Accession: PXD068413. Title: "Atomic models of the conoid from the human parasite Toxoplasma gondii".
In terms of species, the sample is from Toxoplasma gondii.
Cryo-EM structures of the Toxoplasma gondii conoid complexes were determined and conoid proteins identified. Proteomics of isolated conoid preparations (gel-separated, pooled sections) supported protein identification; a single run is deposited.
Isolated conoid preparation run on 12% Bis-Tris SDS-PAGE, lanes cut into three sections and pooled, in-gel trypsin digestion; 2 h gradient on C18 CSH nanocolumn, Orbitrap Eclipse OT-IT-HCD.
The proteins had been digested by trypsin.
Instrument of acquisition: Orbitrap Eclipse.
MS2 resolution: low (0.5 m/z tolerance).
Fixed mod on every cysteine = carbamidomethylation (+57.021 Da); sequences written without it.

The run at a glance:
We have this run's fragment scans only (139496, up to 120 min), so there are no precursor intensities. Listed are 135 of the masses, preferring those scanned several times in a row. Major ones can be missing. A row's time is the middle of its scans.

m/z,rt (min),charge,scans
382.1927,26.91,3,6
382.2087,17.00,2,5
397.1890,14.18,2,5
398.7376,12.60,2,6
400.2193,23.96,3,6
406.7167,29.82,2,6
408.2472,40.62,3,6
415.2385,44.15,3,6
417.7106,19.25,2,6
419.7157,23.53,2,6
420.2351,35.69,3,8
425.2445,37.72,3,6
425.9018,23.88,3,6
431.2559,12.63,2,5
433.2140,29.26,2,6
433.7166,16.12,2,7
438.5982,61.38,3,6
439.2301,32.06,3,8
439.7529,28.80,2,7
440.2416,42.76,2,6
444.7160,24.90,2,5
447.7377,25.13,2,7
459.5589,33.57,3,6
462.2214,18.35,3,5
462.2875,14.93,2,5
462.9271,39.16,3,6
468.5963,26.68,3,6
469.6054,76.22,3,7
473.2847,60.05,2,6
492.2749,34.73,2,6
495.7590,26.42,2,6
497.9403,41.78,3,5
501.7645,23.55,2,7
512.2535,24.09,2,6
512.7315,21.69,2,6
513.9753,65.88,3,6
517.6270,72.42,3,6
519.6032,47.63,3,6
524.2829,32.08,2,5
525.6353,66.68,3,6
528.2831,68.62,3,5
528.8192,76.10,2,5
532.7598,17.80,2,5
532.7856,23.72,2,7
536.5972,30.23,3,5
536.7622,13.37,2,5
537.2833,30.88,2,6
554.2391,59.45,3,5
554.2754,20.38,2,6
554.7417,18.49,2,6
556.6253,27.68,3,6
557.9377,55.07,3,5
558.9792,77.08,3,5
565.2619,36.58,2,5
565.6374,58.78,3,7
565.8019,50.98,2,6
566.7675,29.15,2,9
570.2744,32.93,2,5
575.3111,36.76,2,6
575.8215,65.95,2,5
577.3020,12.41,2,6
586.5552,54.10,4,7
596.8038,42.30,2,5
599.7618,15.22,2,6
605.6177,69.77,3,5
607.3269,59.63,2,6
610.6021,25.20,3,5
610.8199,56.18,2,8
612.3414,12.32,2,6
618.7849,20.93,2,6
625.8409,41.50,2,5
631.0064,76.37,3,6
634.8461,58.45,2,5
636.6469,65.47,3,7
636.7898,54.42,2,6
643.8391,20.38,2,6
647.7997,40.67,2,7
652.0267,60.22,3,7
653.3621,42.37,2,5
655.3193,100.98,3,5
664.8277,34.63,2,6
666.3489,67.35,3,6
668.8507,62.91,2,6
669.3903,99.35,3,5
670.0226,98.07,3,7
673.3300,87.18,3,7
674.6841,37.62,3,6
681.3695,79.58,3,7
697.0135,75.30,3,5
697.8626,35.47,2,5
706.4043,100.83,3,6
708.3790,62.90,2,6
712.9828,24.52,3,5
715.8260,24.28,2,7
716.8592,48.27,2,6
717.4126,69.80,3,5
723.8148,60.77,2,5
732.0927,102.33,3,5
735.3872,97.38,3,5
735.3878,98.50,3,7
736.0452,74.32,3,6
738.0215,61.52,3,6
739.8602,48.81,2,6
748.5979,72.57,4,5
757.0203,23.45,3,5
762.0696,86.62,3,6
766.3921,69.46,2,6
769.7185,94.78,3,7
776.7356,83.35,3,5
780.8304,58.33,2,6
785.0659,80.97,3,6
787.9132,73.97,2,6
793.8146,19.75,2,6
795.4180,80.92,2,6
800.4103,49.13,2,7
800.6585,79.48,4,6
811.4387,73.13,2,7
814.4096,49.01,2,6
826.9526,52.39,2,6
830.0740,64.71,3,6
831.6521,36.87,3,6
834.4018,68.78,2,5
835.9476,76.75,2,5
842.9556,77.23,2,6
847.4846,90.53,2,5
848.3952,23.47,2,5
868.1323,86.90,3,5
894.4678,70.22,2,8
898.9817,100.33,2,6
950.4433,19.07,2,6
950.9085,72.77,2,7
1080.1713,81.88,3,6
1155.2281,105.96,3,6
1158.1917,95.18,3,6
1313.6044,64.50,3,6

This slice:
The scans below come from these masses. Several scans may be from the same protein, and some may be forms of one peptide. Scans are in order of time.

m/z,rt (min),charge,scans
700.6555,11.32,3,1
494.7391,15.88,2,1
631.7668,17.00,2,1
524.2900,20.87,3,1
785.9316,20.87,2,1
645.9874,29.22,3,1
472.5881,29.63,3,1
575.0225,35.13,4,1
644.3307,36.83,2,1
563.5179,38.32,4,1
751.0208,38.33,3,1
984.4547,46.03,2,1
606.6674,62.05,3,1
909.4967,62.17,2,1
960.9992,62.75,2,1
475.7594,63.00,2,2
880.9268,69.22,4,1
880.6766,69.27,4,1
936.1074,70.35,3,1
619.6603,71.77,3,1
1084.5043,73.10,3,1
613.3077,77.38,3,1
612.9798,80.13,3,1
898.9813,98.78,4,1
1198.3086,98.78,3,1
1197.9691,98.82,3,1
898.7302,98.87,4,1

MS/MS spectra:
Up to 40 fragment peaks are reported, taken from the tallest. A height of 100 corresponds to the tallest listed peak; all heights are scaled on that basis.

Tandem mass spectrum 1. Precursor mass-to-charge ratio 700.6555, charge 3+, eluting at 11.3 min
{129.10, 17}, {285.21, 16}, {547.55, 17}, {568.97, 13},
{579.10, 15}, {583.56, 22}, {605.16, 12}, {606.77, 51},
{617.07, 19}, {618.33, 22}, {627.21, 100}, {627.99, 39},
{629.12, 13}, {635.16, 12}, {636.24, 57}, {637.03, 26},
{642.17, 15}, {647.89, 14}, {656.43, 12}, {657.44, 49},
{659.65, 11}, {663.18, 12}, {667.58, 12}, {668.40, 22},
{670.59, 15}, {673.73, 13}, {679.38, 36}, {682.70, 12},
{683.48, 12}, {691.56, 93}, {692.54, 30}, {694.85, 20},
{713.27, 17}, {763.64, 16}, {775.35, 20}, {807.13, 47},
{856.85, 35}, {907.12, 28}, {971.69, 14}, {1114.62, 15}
Top hit: ASETVSSQKGEDKSTAM(ox)GDR, probability 90%
Marked peaks: 605.16 [y17+++]; 694.85 [p-H2O+++]; 763.64 [y14++]; 807.13 [y15++]; 856.85 [y16++]; 907.12 [y17++]; 971.69 [y18++]

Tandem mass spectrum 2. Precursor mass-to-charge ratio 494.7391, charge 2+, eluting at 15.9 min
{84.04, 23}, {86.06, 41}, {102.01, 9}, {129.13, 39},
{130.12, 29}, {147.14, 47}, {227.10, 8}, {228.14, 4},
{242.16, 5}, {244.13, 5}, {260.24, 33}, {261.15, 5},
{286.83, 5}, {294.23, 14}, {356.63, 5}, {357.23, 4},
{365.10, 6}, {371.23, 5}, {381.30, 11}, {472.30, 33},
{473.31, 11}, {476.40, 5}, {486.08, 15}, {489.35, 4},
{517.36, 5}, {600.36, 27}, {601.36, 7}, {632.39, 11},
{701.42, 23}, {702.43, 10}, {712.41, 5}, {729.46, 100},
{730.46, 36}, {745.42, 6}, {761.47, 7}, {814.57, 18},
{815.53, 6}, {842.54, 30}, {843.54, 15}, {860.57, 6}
Top hit: unassigned

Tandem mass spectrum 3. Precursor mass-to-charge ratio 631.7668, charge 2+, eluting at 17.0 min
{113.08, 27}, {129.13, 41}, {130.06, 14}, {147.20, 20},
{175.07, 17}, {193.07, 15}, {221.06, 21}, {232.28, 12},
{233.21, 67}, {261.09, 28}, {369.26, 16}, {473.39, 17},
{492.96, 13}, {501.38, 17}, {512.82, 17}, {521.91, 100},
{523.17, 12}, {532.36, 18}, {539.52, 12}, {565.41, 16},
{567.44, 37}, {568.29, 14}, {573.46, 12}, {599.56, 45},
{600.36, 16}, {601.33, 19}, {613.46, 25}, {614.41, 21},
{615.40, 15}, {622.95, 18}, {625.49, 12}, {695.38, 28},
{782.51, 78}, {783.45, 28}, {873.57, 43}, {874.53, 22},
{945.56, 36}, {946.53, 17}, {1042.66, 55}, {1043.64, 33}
Top hit: unassigned

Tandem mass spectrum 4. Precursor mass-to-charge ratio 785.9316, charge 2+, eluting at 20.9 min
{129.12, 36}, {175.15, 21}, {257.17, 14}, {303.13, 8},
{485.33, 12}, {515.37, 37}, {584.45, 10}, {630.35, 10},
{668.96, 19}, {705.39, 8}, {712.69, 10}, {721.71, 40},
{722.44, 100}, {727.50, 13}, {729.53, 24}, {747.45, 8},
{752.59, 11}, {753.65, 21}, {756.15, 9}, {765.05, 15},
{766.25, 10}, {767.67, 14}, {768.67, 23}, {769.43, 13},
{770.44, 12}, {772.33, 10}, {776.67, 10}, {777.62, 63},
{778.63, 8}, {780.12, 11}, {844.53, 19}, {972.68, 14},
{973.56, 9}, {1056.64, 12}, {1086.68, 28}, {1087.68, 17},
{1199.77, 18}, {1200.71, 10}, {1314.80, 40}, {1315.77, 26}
Top hit: KKDINQDVDLVQR, probability 99%
Marked peaks: 175.15 [y1]; 257.17 [b2]; 303.13 [y2]; 485.33 [b4]; 515.37 [y4]; 630.35 [y5]; 721.71 [y12++]; 727.50 [b6]; 729.53 [y6]; 844.53 [y7]; 972.68 [y8]; 973.56 [y8 isotope]; 1056.64 [b9]; 1086.68 [y9]; 1087.68 [y9 isotope]; 1199.77 [y10]; 1200.71 [y10 isotope]; 1314.80 [y11]; 1315.77 [y11 isotope]

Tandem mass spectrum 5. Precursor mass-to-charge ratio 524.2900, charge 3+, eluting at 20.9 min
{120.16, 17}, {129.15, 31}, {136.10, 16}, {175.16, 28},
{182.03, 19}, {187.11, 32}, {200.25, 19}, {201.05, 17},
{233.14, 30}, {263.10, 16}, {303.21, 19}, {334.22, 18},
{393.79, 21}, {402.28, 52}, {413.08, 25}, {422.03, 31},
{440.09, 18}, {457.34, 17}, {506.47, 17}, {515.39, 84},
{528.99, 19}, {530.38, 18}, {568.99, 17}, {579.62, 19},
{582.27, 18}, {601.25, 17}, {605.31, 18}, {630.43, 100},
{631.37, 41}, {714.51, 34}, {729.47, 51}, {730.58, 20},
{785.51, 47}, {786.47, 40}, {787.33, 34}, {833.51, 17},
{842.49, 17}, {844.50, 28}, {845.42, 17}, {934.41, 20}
The same neutral mass as scan 4, in a different charge state and at about the same time. Shared peaks include that scan's y1, y2, y4, y5, y6 and y7.
Top hit: KKDINQDVDLVQR, probability 99%
Marked peaks: 129.15 [b2++]; 175.16 [y1]; 187.11 [b3++]; 303.21 [y2]; 402.28 [y3]; 422.03 [b7++]; 457.34 [a4]; 515.39 [y4]; 528.99 [b9++]; 582.27 [b5-NH3]; 630.43 [y5]; 631.37 [y5 isotope]; 729.47 [y6]; 730.58 [y6 isotope]; 842.49 [b7]; 844.50 [y7]; 845.42 [y7 isotope]

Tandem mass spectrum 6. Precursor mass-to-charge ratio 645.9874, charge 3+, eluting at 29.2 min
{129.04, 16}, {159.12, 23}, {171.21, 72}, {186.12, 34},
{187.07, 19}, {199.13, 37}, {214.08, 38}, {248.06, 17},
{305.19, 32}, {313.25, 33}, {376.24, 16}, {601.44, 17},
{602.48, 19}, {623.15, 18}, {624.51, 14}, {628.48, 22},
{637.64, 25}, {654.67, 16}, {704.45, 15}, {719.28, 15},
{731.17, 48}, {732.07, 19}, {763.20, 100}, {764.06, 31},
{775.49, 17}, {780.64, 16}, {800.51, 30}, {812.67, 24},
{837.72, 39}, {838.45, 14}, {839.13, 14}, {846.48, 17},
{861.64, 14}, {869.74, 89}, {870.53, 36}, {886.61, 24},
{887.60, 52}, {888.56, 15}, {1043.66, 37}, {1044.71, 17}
Top hit: VVNVSEGALEDRNM(ox)TTGK, probability 90%
Marked peaks: 129.04 [y1-H2O]; 171.21 [a2]; 186.12 [y2-H2O]; 199.13 [b2]; 305.19 [y3]; 313.25 [b3]; 628.48 [b6]; 654.67 [y12++]; 719.28 [y13++]; 763.20 [y14++]; 812.67 [y15++]; 869.74 [y16++]; 886.61 [b17-H2O++]

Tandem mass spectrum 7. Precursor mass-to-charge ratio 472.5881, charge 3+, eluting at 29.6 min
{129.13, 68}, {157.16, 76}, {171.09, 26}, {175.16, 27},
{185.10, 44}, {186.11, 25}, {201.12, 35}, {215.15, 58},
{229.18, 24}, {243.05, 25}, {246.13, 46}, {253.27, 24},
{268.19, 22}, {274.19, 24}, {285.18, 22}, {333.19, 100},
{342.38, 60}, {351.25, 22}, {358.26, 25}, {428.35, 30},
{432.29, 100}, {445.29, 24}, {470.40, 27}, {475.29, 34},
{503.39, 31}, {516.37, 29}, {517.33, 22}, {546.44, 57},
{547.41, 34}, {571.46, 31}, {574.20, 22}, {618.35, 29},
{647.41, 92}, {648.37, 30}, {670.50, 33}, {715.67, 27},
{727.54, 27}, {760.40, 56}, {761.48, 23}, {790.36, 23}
Top hit: AKLEAIDGDAVSAR, probability 99%
Marked peaks: 157.16 [y1-H2O or b3++]; 175.16 [y1]; 229.18 [y2-NH3]; 246.13 [y2]; 285.18 [a3]; 333.19 [y3]; 432.29 [y4]; 503.39 [y5]; 618.35 [y6]; 790.36 [y8]

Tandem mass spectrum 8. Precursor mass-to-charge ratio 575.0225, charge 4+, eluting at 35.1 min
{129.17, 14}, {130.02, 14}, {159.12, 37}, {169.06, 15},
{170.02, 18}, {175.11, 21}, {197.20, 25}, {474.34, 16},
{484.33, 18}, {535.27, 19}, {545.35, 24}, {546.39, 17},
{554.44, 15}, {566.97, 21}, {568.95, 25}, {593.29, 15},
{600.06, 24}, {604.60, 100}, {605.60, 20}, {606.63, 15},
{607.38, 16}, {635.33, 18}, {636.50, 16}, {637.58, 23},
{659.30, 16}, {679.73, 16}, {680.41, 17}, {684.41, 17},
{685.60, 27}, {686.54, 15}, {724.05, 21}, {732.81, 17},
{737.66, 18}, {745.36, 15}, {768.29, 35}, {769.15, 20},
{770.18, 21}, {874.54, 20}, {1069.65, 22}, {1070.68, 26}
Top hit: not identified

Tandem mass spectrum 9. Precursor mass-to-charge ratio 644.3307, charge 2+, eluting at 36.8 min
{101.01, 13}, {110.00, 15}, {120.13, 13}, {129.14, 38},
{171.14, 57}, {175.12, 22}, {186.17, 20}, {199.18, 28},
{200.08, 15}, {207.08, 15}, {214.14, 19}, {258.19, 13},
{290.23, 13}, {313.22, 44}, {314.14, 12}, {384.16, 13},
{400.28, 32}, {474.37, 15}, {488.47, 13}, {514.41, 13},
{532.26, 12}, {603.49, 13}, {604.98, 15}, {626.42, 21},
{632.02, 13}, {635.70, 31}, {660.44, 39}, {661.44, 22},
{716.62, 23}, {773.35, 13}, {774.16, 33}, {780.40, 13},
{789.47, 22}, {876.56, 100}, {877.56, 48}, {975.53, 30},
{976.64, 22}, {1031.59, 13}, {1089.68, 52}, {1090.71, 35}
Compared with scan 6, this peptide measures about 648.29 Da lighter. Shared peaks include scan 6's b2 and b3. Shifted by that mass, divided by the ion's charge: scan 6's y15++ to 488.47 (y9++ here).
Top hit: VVNVSEGALEDR, probability 99%
Marked peaks: 171.14 [a2]; 175.12 [y1]; 199.18 [b2]; 290.23 [y2]; 313.22 [b3]; 488.47 [y9++]; 514.41 [y4-H2O]; 532.26 [y4]; 603.49 [y5]; 635.70 [p-H2O++]; 660.44 [y6]; 789.47 [y7]; 876.56 [y8]; 877.56 [y8 isotope]; 975.53 [y9]; 976.64 [y9 isotope]; 1089.68 [y10]; 1090.71 [y10 isotope]

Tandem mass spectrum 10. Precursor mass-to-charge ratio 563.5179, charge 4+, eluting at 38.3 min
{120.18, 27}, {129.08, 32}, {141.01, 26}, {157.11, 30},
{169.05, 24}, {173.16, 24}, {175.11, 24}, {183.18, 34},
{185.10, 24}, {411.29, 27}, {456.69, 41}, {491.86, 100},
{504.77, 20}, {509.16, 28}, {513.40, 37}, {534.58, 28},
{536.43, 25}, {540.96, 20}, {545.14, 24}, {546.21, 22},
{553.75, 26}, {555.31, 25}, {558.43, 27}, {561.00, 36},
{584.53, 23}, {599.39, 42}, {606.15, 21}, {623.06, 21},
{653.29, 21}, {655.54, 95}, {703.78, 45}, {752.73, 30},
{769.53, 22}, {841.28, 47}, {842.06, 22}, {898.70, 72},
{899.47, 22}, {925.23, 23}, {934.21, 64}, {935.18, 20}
Top hit: LSSPADGSLQQHDADNGFHVR, probability 90%
Marked peaks: 120.18 [immonium F]; 157.11 [y1-H2O]; 173.16 [a2]; 175.11 [y1]; 183.18 [b2-H2O]; 411.29 [y3]; 513.40 [y13+++]; 558.43 [y4]; 561.00 [y15+++]; 584.53 [y10++]; 599.39 [y16+++]; 623.06 [y17+++]; 655.54 [y18+++]; 841.28 [y15++]; 898.70 [y16++]; 925.23 [y17-H2O++]; 934.21 [y17++]

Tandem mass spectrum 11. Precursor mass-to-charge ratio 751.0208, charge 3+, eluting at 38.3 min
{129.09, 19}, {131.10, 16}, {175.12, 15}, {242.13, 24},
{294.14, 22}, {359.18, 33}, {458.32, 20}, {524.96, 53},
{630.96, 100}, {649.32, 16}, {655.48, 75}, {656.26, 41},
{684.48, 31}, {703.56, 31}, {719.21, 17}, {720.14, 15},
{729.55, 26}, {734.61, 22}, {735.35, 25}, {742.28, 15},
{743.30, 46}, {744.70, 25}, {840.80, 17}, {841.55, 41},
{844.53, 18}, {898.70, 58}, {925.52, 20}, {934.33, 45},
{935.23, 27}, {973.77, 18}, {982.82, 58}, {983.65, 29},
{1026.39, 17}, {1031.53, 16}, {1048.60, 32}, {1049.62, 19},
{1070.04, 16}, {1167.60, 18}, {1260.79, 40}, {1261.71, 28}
The same neutral mass as scan 10, at another charge and at about the same time. Recurring here: that scan's y1, y15++, y16++, y17++ and y18+++.
Top hit: LSSPADGSLQQHDADNGFHVR, probability 99%
Marked peaks: 175.12 [y1]; 458.32 [y8++]; 655.48 [y18+++]; 684.48 [y19+++]; 729.55 [y6]; 840.80 [y15++]; 844.53 [y7]; 898.70 [y16++]; 934.33 [y17++]; 982.82 [y18++]; 1026.39 [y19++]; 1167.60 [y10]

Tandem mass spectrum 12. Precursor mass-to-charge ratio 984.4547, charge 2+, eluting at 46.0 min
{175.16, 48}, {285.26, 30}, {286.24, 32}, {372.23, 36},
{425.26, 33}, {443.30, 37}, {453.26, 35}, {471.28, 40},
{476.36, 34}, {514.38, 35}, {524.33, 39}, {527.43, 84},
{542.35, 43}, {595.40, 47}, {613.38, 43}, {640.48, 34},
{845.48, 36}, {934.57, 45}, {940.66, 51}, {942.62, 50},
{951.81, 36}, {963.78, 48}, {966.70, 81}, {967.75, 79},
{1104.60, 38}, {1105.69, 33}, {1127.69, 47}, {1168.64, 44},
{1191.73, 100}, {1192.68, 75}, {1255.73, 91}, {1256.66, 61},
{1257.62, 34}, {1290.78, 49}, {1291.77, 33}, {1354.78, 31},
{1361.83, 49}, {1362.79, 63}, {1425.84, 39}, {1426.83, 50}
Top hit: no reliable match

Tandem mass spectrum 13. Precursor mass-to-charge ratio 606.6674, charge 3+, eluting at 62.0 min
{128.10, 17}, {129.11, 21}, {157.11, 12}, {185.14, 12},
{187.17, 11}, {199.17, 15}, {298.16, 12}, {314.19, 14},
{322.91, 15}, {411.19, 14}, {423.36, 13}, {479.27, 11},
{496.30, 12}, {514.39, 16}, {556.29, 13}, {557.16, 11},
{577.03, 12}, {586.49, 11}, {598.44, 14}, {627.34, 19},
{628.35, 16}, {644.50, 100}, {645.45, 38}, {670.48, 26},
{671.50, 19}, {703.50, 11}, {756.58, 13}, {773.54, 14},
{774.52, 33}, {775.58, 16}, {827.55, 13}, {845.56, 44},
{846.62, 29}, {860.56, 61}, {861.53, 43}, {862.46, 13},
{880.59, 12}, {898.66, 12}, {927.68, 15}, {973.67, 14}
Top hit: AKESSLSAALSEPSLLSK, probability 90%
Marked peaks: 129.11 [y1-H2O]; 322.91 [y6++]; 423.36 [b9++]; 598.44 [b6-H2O]; 644.50 [y6]; 645.45 [y6 isotope]; 703.50 [b7]; 756.58 [b8-H2O or y7-NH3]; 773.54 [y7]; 774.52 [b8]; 775.58 [b8 isotope]; 827.55 [b9-H2O or b17-H2O++]; 845.56 [b9]; 846.62 [b9 isotope]; 860.56 [y8]; 861.53 [y8 isotope]; 973.67 [y9]

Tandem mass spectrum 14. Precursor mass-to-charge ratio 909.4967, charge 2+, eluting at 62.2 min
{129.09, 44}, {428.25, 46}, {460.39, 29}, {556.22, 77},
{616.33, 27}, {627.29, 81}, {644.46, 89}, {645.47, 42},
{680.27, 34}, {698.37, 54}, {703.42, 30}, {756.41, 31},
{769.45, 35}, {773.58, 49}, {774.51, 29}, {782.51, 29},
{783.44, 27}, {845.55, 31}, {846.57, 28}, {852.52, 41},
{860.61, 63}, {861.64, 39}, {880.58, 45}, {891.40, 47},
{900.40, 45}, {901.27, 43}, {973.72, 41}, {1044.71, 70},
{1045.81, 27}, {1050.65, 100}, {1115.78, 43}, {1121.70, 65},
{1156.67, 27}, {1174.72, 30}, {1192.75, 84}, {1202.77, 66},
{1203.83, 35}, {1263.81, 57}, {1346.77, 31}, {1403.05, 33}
Same neutral mass as scan 13, at another charge and at about the same time. Shared peaks include that scan's b7, b8, b9, y6, y7, y8 and y9.
Top hit: AKESSLSAALSEPSLLSK, probability 99%
Marked peaks: 460.39 [y4]; 616.33 [b6]; 644.46 [y6]; 645.47 [y6 isotope]; 703.42 [b7]; 756.41 [b8-H2O]; 773.58 [y7]; 774.51 [b8]; 845.55 [b9]; 860.61 [y8]; 861.64 [y8 isotope]; 900.40 [p-H2O++]; 973.72 [y9]; 1044.71 [y10]; 1045.81 [y10 isotope]; 1115.78 [y11]; 1156.67 [b12-H2O]; 1174.72 [b12]; 1202.77 [y12]; 1203.83 [y12 isotope]; 1403.05 [y14]

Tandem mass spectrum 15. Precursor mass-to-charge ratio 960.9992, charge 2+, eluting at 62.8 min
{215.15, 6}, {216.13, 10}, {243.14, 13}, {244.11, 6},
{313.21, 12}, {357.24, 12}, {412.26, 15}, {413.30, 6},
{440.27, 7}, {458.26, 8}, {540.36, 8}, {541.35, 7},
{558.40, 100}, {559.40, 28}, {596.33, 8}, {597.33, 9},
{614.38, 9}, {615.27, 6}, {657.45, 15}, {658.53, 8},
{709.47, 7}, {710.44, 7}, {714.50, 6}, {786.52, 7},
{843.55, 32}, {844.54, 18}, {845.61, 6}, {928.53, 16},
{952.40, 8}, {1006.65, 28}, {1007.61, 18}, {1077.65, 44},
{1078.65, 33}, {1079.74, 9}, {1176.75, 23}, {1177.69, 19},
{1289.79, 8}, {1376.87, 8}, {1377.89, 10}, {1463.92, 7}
Top hit: IENTSSLVAYGEVPSQVK, probability 99%
Marked peaks: 215.15 [a2]; 243.14 [b2]; 357.24 [b3]; 440.27 [b4-H2O]; 458.26 [b4]; 540.36 [y5-H2O]; 558.40 [y5]; 559.40 [y5 isotope]; 614.38 [b6-H2O]; 657.45 [y6]; 658.53 [y6 isotope]; 786.52 [y7]; 843.55 [y8]; 844.54 [b8]; 845.61 [b8 isotope]; 952.40 [p-H2O++]; 1006.65 [y9]; 1007.61 [y9 isotope]; 1077.65 [y10]; 1176.75 [y11]; 1177.69 [y11 isotope]; 1289.79 [y12]; 1376.87 [y13]; 1463.92 [y14]

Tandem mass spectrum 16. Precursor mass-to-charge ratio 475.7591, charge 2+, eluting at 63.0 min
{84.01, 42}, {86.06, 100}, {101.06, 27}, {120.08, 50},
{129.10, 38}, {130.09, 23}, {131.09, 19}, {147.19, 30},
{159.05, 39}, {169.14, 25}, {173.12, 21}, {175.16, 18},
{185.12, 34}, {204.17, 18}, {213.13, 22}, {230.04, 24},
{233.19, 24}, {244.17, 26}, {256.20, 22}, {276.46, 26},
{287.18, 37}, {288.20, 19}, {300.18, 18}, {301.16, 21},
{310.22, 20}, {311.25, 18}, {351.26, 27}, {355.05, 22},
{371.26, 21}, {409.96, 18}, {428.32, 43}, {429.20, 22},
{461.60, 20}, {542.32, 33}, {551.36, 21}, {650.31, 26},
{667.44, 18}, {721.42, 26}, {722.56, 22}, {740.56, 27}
Top hit: TGAAWLFGK, probability 99%
Marked peaks: 86.06 [immonium L/I]; 120.08 [immonium F]; 129.10 [y1-H2O]; 147.19 [y1]; 204.17 [y2]; 230.04 [b3]; 301.16 [b4]; 351.26 [y3]; 650.31 [y5]; 721.42 [y6]

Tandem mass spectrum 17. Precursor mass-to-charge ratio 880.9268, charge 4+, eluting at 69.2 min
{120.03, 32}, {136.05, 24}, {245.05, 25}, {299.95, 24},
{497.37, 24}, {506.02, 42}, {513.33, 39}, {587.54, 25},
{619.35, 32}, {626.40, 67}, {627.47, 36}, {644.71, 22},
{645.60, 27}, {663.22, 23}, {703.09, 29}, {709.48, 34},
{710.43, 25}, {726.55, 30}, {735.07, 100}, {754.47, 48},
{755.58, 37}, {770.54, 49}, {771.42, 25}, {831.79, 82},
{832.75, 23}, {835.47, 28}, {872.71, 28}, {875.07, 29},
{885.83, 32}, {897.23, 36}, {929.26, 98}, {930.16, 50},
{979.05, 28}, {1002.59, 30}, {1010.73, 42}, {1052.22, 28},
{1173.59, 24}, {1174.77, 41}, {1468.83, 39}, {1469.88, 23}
Top hit: LRQDIQQQYDEFVSTEAPLQQSM(ox)QHELNK via the M+1 peak, probability 70% or LRQDIQQQYDEFVSTEAPLQQSM(ox)QHELN(deam)K, probability 10%
Marked peaks for the first candidate: 120.03 [immonium F]; 136.05 [immonium Y]; 506.02 [b8++]; 513.33 [b4]; 587.54 [b9++]; 626.40 [b5]; 627.47 [b5 isotope]; 644.71 [b10++]; 709.48 [b11++]; 735.07 [y12++]; 754.47 [b6]; 770.54 [y13++]; 885.83 [y15++]; 929.26 [y16++]; 1002.59 [y8]; 1010.73 [b8]; 1052.22 [y18++]; 1173.59 [b9]; 1468.83 [y12]; 1469.88 [y12 isotope]

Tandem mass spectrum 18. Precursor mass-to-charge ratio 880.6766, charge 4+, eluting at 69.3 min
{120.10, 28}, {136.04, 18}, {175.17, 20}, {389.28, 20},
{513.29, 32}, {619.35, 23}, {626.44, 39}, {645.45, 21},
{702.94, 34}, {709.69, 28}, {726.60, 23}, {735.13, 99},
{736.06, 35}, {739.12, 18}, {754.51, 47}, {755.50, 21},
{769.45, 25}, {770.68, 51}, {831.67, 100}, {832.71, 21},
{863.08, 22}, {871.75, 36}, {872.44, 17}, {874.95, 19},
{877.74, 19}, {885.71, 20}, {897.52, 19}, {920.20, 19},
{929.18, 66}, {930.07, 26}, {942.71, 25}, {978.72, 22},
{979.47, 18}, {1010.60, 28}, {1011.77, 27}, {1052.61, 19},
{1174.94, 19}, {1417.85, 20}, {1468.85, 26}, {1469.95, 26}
Top hit: LRQDIQQQYDEFVSTEAPLQQSM(ox)QHELNK, probability 90%
Marked peaks: 120.10 [immonium F]; 136.04 [immonium Y]; 513.29 [b4]; 626.44 [b5]; 709.69 [b11++]; 735.13 [y12++]; 754.51 [b6]; 755.50 [b6 isotope]; 770.68 [y13++]; 885.71 [y15++]; 897.52 [y7-H2O]; 920.20 [y16-H2O++]; 929.18 [y16++]; 978.72 [y17++]; 1010.60 [b8]; 1417.85 [b11]; 1468.85 [y12]; 1469.95 [y12 isotope]

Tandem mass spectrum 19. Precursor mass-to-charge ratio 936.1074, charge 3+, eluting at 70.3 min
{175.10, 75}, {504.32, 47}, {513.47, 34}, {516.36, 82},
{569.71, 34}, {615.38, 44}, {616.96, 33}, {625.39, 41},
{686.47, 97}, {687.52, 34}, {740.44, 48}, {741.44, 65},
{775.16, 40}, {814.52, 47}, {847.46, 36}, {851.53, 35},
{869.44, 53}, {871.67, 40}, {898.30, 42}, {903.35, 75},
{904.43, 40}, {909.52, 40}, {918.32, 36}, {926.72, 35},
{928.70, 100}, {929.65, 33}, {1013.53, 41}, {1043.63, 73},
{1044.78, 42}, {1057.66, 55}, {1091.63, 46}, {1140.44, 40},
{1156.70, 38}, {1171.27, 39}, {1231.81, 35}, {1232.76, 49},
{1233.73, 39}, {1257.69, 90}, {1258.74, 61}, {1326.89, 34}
Top hit: REPIEDESSLTSEEM(ox)ENQAVDLLR, probability 99%
Marked peaks: 175.10 [y1]; 516.36 [y4]; 615.38 [y5]; 625.39 [b5]; 686.47 [y6]; 687.52 [y6 isotope]; 740.44 [b6]; 814.52 [y7]; 869.44 [b7]; 928.70 [y8]; 929.65 [y8 isotope]; 1043.63 [b9]; 1044.78 [b9 isotope]; 1057.66 [y9]; 1091.63 [y19++]; 1257.69 [b11]; 1258.74 [b11 isotope]

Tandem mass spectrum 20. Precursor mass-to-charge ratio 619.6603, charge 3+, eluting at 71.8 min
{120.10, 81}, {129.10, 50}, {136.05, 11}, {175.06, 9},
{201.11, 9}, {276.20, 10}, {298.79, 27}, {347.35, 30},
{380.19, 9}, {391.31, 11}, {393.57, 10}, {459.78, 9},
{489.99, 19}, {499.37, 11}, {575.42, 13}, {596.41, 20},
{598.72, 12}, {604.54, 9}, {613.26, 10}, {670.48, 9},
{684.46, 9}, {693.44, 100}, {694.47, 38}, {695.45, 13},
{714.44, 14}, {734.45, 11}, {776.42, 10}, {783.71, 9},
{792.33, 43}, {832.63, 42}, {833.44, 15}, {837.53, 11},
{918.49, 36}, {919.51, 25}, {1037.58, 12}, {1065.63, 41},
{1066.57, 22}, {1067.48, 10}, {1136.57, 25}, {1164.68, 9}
Top hit: RLEEDAFGFVPPPAVGR, probability 99%
Marked peaks: 120.10 [immonium F]; 129.10 [a1]; 175.06 [y1]; 298.79 [y6++]; 347.35 [y7++]; 459.78 [b8++]; 499.37 [y5]; 596.41 [y6]; 693.44 [y7]; 694.47 [y7 isotope]; 714.44 [b6]; 792.33 [y8]; 918.49 [b8]; 919.51 [b8 isotope]; 1065.63 [b9]; 1066.57 [b9 isotope]; 1164.68 [b10]

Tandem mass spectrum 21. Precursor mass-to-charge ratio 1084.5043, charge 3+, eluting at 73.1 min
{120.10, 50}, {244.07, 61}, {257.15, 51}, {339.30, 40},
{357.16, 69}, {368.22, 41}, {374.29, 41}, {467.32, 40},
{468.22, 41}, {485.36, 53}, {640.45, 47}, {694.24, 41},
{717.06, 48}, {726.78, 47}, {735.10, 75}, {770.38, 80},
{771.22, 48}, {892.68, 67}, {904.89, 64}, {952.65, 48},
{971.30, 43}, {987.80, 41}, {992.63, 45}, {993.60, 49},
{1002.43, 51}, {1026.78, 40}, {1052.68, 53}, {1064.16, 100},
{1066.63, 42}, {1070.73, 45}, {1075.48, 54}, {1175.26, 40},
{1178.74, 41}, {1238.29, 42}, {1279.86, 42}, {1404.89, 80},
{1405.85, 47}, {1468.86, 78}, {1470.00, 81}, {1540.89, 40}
Top hit: QDIQQQYDEFVSTEAPLQQSM(ox)QHELNK via the M+1 peak, probability 90%
Marked peaks: 120.10 [immonium F]; 244.07 [b2]; 339.30 [b3-H2O]; 357.16 [b3]; 374.29 [y3]; 467.32 [b4-H2O]; 485.36 [b4]; 640.45 [y5]; 735.10 [y12++]; 770.38 [y13++]; 1002.43 [y8]; 1468.86 [y12]; 1470.00 [y12 isotope]

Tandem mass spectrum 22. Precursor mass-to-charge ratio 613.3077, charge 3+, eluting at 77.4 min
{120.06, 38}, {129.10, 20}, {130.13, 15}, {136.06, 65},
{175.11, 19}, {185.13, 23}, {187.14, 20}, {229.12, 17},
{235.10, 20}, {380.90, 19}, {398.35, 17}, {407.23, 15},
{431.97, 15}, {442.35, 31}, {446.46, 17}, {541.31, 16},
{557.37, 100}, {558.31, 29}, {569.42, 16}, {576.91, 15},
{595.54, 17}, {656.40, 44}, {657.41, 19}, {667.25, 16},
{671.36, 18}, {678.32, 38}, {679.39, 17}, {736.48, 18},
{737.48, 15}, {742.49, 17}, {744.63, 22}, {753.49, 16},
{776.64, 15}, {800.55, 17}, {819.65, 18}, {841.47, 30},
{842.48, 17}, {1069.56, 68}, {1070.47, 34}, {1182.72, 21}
Top hit: DRYNEYLDLVN(deam)GLPR, probability 98%
Marked peaks: 136.06 [immonium Y]; 175.11 [y1]; 407.23 [a3]; 442.35 [y4]; 557.37 [y5]; 558.31 [y5 isotope]; 656.40 [y6]; 657.41 [y6 isotope]; 678.32 [b5]; 679.39 [b5 isotope]; 841.47 [b6]; 842.48 [b6 isotope]; 1069.56 [b8]; 1070.47 [b8 isotope]; 1182.72 [b9]

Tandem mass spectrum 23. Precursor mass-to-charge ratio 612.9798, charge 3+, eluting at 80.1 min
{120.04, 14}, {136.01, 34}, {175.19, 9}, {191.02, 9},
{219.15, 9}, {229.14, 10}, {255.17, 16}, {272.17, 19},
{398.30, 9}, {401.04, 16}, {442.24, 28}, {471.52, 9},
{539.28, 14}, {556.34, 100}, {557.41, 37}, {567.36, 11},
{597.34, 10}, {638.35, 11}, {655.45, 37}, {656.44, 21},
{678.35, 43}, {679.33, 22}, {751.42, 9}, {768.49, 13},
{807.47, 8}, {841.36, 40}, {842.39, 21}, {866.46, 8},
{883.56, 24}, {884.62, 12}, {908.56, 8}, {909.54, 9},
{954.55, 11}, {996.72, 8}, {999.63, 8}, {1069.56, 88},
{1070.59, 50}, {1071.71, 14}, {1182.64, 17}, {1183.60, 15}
Relative to scan 22, the neutral mass is about 0.98 Da lighter. Shared peaks include that scan's b5, b6, b8, b9 and y1.
Top hit: DRYNEYLDLVNGLPR, probability 99%
Marked peaks: 136.01 [immonium Y]; 175.19 [y1]; 255.17 [b2-NH3 or y2-NH3]; 272.17 [y2 or b2]; 442.24 [y4 or y8++]; 539.28 [y5-NH3]; 556.34 [y5]; 557.41 [y5 isotope]; 638.35 [y6-NH3]; 655.45 [y6]; 656.44 [y6 isotope]; 678.35 [b5]; 679.33 [b5 isotope]; 768.49 [y7]; 841.36 [b6]; 842.39 [b6 isotope]; 883.56 [y8]; 884.62 [y8 isotope]; 954.55 [b7]; 996.72 [y9]; 1069.56 [b8]; 1070.59 [b8 isotope]; 1182.64 [b9]; 1183.60 [b9 isotope]

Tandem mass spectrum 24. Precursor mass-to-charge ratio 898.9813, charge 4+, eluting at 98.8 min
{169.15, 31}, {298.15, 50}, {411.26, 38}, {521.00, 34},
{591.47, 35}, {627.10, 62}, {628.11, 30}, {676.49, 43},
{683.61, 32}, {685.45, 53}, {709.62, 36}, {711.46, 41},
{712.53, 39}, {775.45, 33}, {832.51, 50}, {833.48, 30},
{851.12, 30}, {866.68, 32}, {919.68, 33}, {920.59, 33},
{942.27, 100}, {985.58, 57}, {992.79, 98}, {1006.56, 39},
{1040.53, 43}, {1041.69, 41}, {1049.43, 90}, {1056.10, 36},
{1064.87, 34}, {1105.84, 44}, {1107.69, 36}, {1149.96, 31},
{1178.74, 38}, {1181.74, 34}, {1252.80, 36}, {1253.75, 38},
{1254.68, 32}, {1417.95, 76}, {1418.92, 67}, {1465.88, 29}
Top hit: LVPLSQAM(ox)EPVAIVPAELSAAAPAAATSSGVTELGTR via the M+1 peak, probability 90%
Marked peaks: 676.49 [y6]; 709.62 [b7 or y15++]; 775.45 [y7]; 832.51 [y8]; 833.48 [y8 isotope]; 919.68 [y9]; 985.58 [b9]; 1006.56 [y10]; 1064.87 [y23++]; 1107.69 [y11]; 1178.74 [y12]; 1181.74 [b11]; 1252.80 [b12]; 1417.95 [y15]; 1418.92 [y15 isotope]

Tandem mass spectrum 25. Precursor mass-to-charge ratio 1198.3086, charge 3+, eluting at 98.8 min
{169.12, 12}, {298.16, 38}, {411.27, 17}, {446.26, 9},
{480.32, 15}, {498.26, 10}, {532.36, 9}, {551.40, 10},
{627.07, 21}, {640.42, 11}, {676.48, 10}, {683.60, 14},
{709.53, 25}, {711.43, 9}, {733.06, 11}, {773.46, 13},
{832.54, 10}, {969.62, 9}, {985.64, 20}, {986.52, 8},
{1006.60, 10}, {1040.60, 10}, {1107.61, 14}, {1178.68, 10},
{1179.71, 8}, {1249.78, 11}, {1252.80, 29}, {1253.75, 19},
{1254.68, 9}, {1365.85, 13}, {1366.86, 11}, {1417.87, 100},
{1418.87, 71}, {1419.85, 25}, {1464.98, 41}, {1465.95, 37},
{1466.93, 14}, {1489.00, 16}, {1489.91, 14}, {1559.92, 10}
Top hit: LVPLSQAM(ox)EPVAIVPAELSAAAPAAATSSGVTELGTR via the M+1 peak, probability 90%
Marked peaks: 446.26 [y4]; 627.07 [b12++]; 676.48 [y6]; 683.60 [b13++]; 709.53 [b7]; 733.06 [b14++]; 832.54 [y8]; 985.64 [b9]; 986.52 [b9 isotope]; 1006.60 [y10]; 1107.61 [y11]; 1178.68 [y12]; 1179.71 [y12 isotope]; 1249.78 [y13]; 1252.80 [b12]; 1253.75 [b12 isotope]; 1365.85 [b13]; 1366.86 [b13 isotope]; 1417.87 [y15]; 1418.87 [y15 isotope]; 1464.98 [b14]; 1465.95 [b14 isotope]; 1489.00 [y16]; 1489.91 [y16 isotope]; 1559.92 [y17]

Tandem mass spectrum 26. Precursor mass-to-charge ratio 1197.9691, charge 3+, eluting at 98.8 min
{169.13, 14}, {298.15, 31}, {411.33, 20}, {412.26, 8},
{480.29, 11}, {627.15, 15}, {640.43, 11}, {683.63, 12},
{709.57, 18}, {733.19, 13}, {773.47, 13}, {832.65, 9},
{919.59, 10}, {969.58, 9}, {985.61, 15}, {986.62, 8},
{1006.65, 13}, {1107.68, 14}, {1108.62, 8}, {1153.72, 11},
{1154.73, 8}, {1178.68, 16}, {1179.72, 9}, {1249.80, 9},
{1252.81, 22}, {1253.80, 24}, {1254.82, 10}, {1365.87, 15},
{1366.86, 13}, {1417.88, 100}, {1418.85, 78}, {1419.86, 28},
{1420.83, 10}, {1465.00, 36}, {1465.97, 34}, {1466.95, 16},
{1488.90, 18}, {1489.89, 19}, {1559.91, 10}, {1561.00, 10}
Top hit: LVPLSQAM(ox)EPVAIVPAELSAAAPAAATSSGVTELGTR, probability 90%
Marked peaks: 627.15 [b12++]; 683.63 [b13++]; 709.57 [b7]; 733.19 [b14++]; 832.65 [y8]; 919.59 [y9]; 985.61 [b9]; 986.62 [b9 isotope]; 1006.65 [y10]; 1107.68 [y11]; 1108.62 [y11 isotope]; 1153.72 [a11]; 1178.68 [y12]; 1179.72 [y12 isotope]; 1249.80 [y13]; 1252.81 [b12]; 1365.87 [b13]; 1366.86 [b13 isotope]; 1417.88 [y15]; 1418.85 [y15 isotope]; 1465.00 [b14]; 1465.97 [b14 isotope]; 1488.90 [y16]; 1489.89 [y16 isotope]; 1559.91 [y17]; 1561.00 [y17 isotope]

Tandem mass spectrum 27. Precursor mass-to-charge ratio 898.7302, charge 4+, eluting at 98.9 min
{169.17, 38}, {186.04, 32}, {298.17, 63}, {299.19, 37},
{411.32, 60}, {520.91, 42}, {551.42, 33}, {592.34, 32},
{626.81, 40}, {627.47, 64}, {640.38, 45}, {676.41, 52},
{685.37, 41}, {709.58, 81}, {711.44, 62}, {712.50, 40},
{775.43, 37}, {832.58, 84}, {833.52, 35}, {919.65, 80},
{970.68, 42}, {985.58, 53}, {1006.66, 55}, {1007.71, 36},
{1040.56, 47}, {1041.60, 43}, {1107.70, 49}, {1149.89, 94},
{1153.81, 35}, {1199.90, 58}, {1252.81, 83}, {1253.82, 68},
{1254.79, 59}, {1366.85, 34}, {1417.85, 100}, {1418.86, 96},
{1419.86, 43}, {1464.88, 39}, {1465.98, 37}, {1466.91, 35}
The same neutral mass as scan 26, in a different charge state and at about the same time. Recurring here: that scan's b9, b12, b14, y8, y9, y10, y11 and y15.
Top hit: LVPLSQAM(ox)EPVAIVPAELSAAAPAAATSSGVTELGTR, probability 90%
Marked peaks: 676.41 [y6]; 709.58 [b7]; 775.43 [y7]; 832.58 [y8]; 833.52 [y8 isotope]; 919.65 [y9]; 985.58 [b9]; 1006.66 [y10]; 1007.71 [y10 isotope]; 1107.70 [y11]; 1252.81 [b12]; 1253.82 [b12 isotope]; 1417.85 [y15]; 1418.86 [y15 isotope]; 1464.88 [b14]; 1465.98 [b14 isotope]

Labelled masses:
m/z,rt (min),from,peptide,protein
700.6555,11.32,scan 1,ASETVSSQKGEDKSTAM(ox)GDR,Uncharacterized protein (S8GK29)
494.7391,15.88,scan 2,unknown,-
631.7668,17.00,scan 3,unknown,-
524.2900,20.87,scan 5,KKDINQDVDLVQR,Uncharacterized protein (S8GK29)
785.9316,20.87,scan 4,KKDINQDVDLVQR,Uncharacterized protein (S8GK29)
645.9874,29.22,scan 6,VVNVSEGALEDRNM(ox)TTGK,Protein yippee-like (A0A125YHN8)
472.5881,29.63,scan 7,AKLEAIDGDAVSAR,Uncharacterized protein (S8GK29)
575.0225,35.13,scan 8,unknown,-
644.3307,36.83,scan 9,VVNVSEGALEDR,Protein yippee-like (A0A125YHN8)
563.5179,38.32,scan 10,LSSPADGSLQQHDADNGFHVR,Uncharacterized protein (S8GK29)
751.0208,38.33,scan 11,LSSPADGSLQQHDADNGFHVR,Uncharacterized protein (S8GK29)
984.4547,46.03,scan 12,unknown,-
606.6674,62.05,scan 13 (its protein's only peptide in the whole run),AKESSLSAALSEPSLLSK,Rab5-interacting (Rab5ip) protein (A0A125YWQ9) (rests on one peptide)
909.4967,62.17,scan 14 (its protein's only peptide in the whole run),AKESSLSAALSEPSLLSK,Rab5-interacting (Rab5ip) protein (A0A125YWQ9) (rests on one peptide)
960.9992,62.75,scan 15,IENTSSLVAYGEVPSQVK,Uncharacterized protein (S8GK29)
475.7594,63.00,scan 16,TGAAWLFGK,Protein yippee-like (A0A125YHN8)
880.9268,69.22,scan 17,LRQDIQQQYDEFVSTEAPLQQSM(ox)QHELNK via the M+1 peak (uncertain),"Uncharacterized protein (S8GK29), if the peptide is right"
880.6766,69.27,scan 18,LRQDIQQQYDEFVSTEAPLQQSM(ox)QHELNK,Uncharacterized protein (S8GK29)
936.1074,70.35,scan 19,REPIEDESSLTSEEM(ox)ENQAVDLLR,Uncharacterized protein (S8GK29)
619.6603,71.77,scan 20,RLEEDAFGFVPPPAVGR,Uncharacterized protein (S8GK29)
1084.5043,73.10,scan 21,QDIQQQYDEFVSTEAPLQQSM(ox)QHELNK via the M+1 peak,Uncharacterized protein (S8GK29)
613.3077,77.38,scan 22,DRYNEYLDLVN(deam)GLPR,Uncharacterized protein (S8GK29)
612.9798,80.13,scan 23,DRYNEYLDLVNGLPR,Uncharacterized protein (S8GK29)
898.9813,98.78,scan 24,LVPLSQAM(ox)EPVAIVPAELSAAAPAAATSSGVTELGTR via the M+1 peak,Uncharacterized protein (S8GK29)
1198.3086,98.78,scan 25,LVPLSQAM(ox)EPVAIVPAELSAAAPAAATSSGVTELGTR via the M+1 peak,Uncharacterized protein (S8GK29)
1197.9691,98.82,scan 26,LVPLSQAM(ox)EPVAIVPAELSAAAPAAATSSGVTELGTR,Uncharacterized protein (S8GK29)
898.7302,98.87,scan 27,LVPLSQAM(ox)EPVAIVPAELSAAAPAAATSSGVTELGTR,Uncharacterized protein (S8GK29)

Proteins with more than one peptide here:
- Scans 1, 4, 5, 7, 10, 11, 15, 18, 19, 20, 21, 22, 23, 24, 25, 26 and 27: 11 peptides of Uncharacterized protein (TGME49_232560, S8GK29). These scans cover residues 391-404, 471-507, 538-552, 729-741, 743-771, 810-826, 847-866, 878-901, 936-956 and 971-988 of its 1822 residues. Scan 17 may belong here too.
- Scans 6, 9 and 16: 3 peptides of Protein yippee-like (TGME49_226640, A0A125YHN8). These scans cover residues 39-65 of its 130 residues.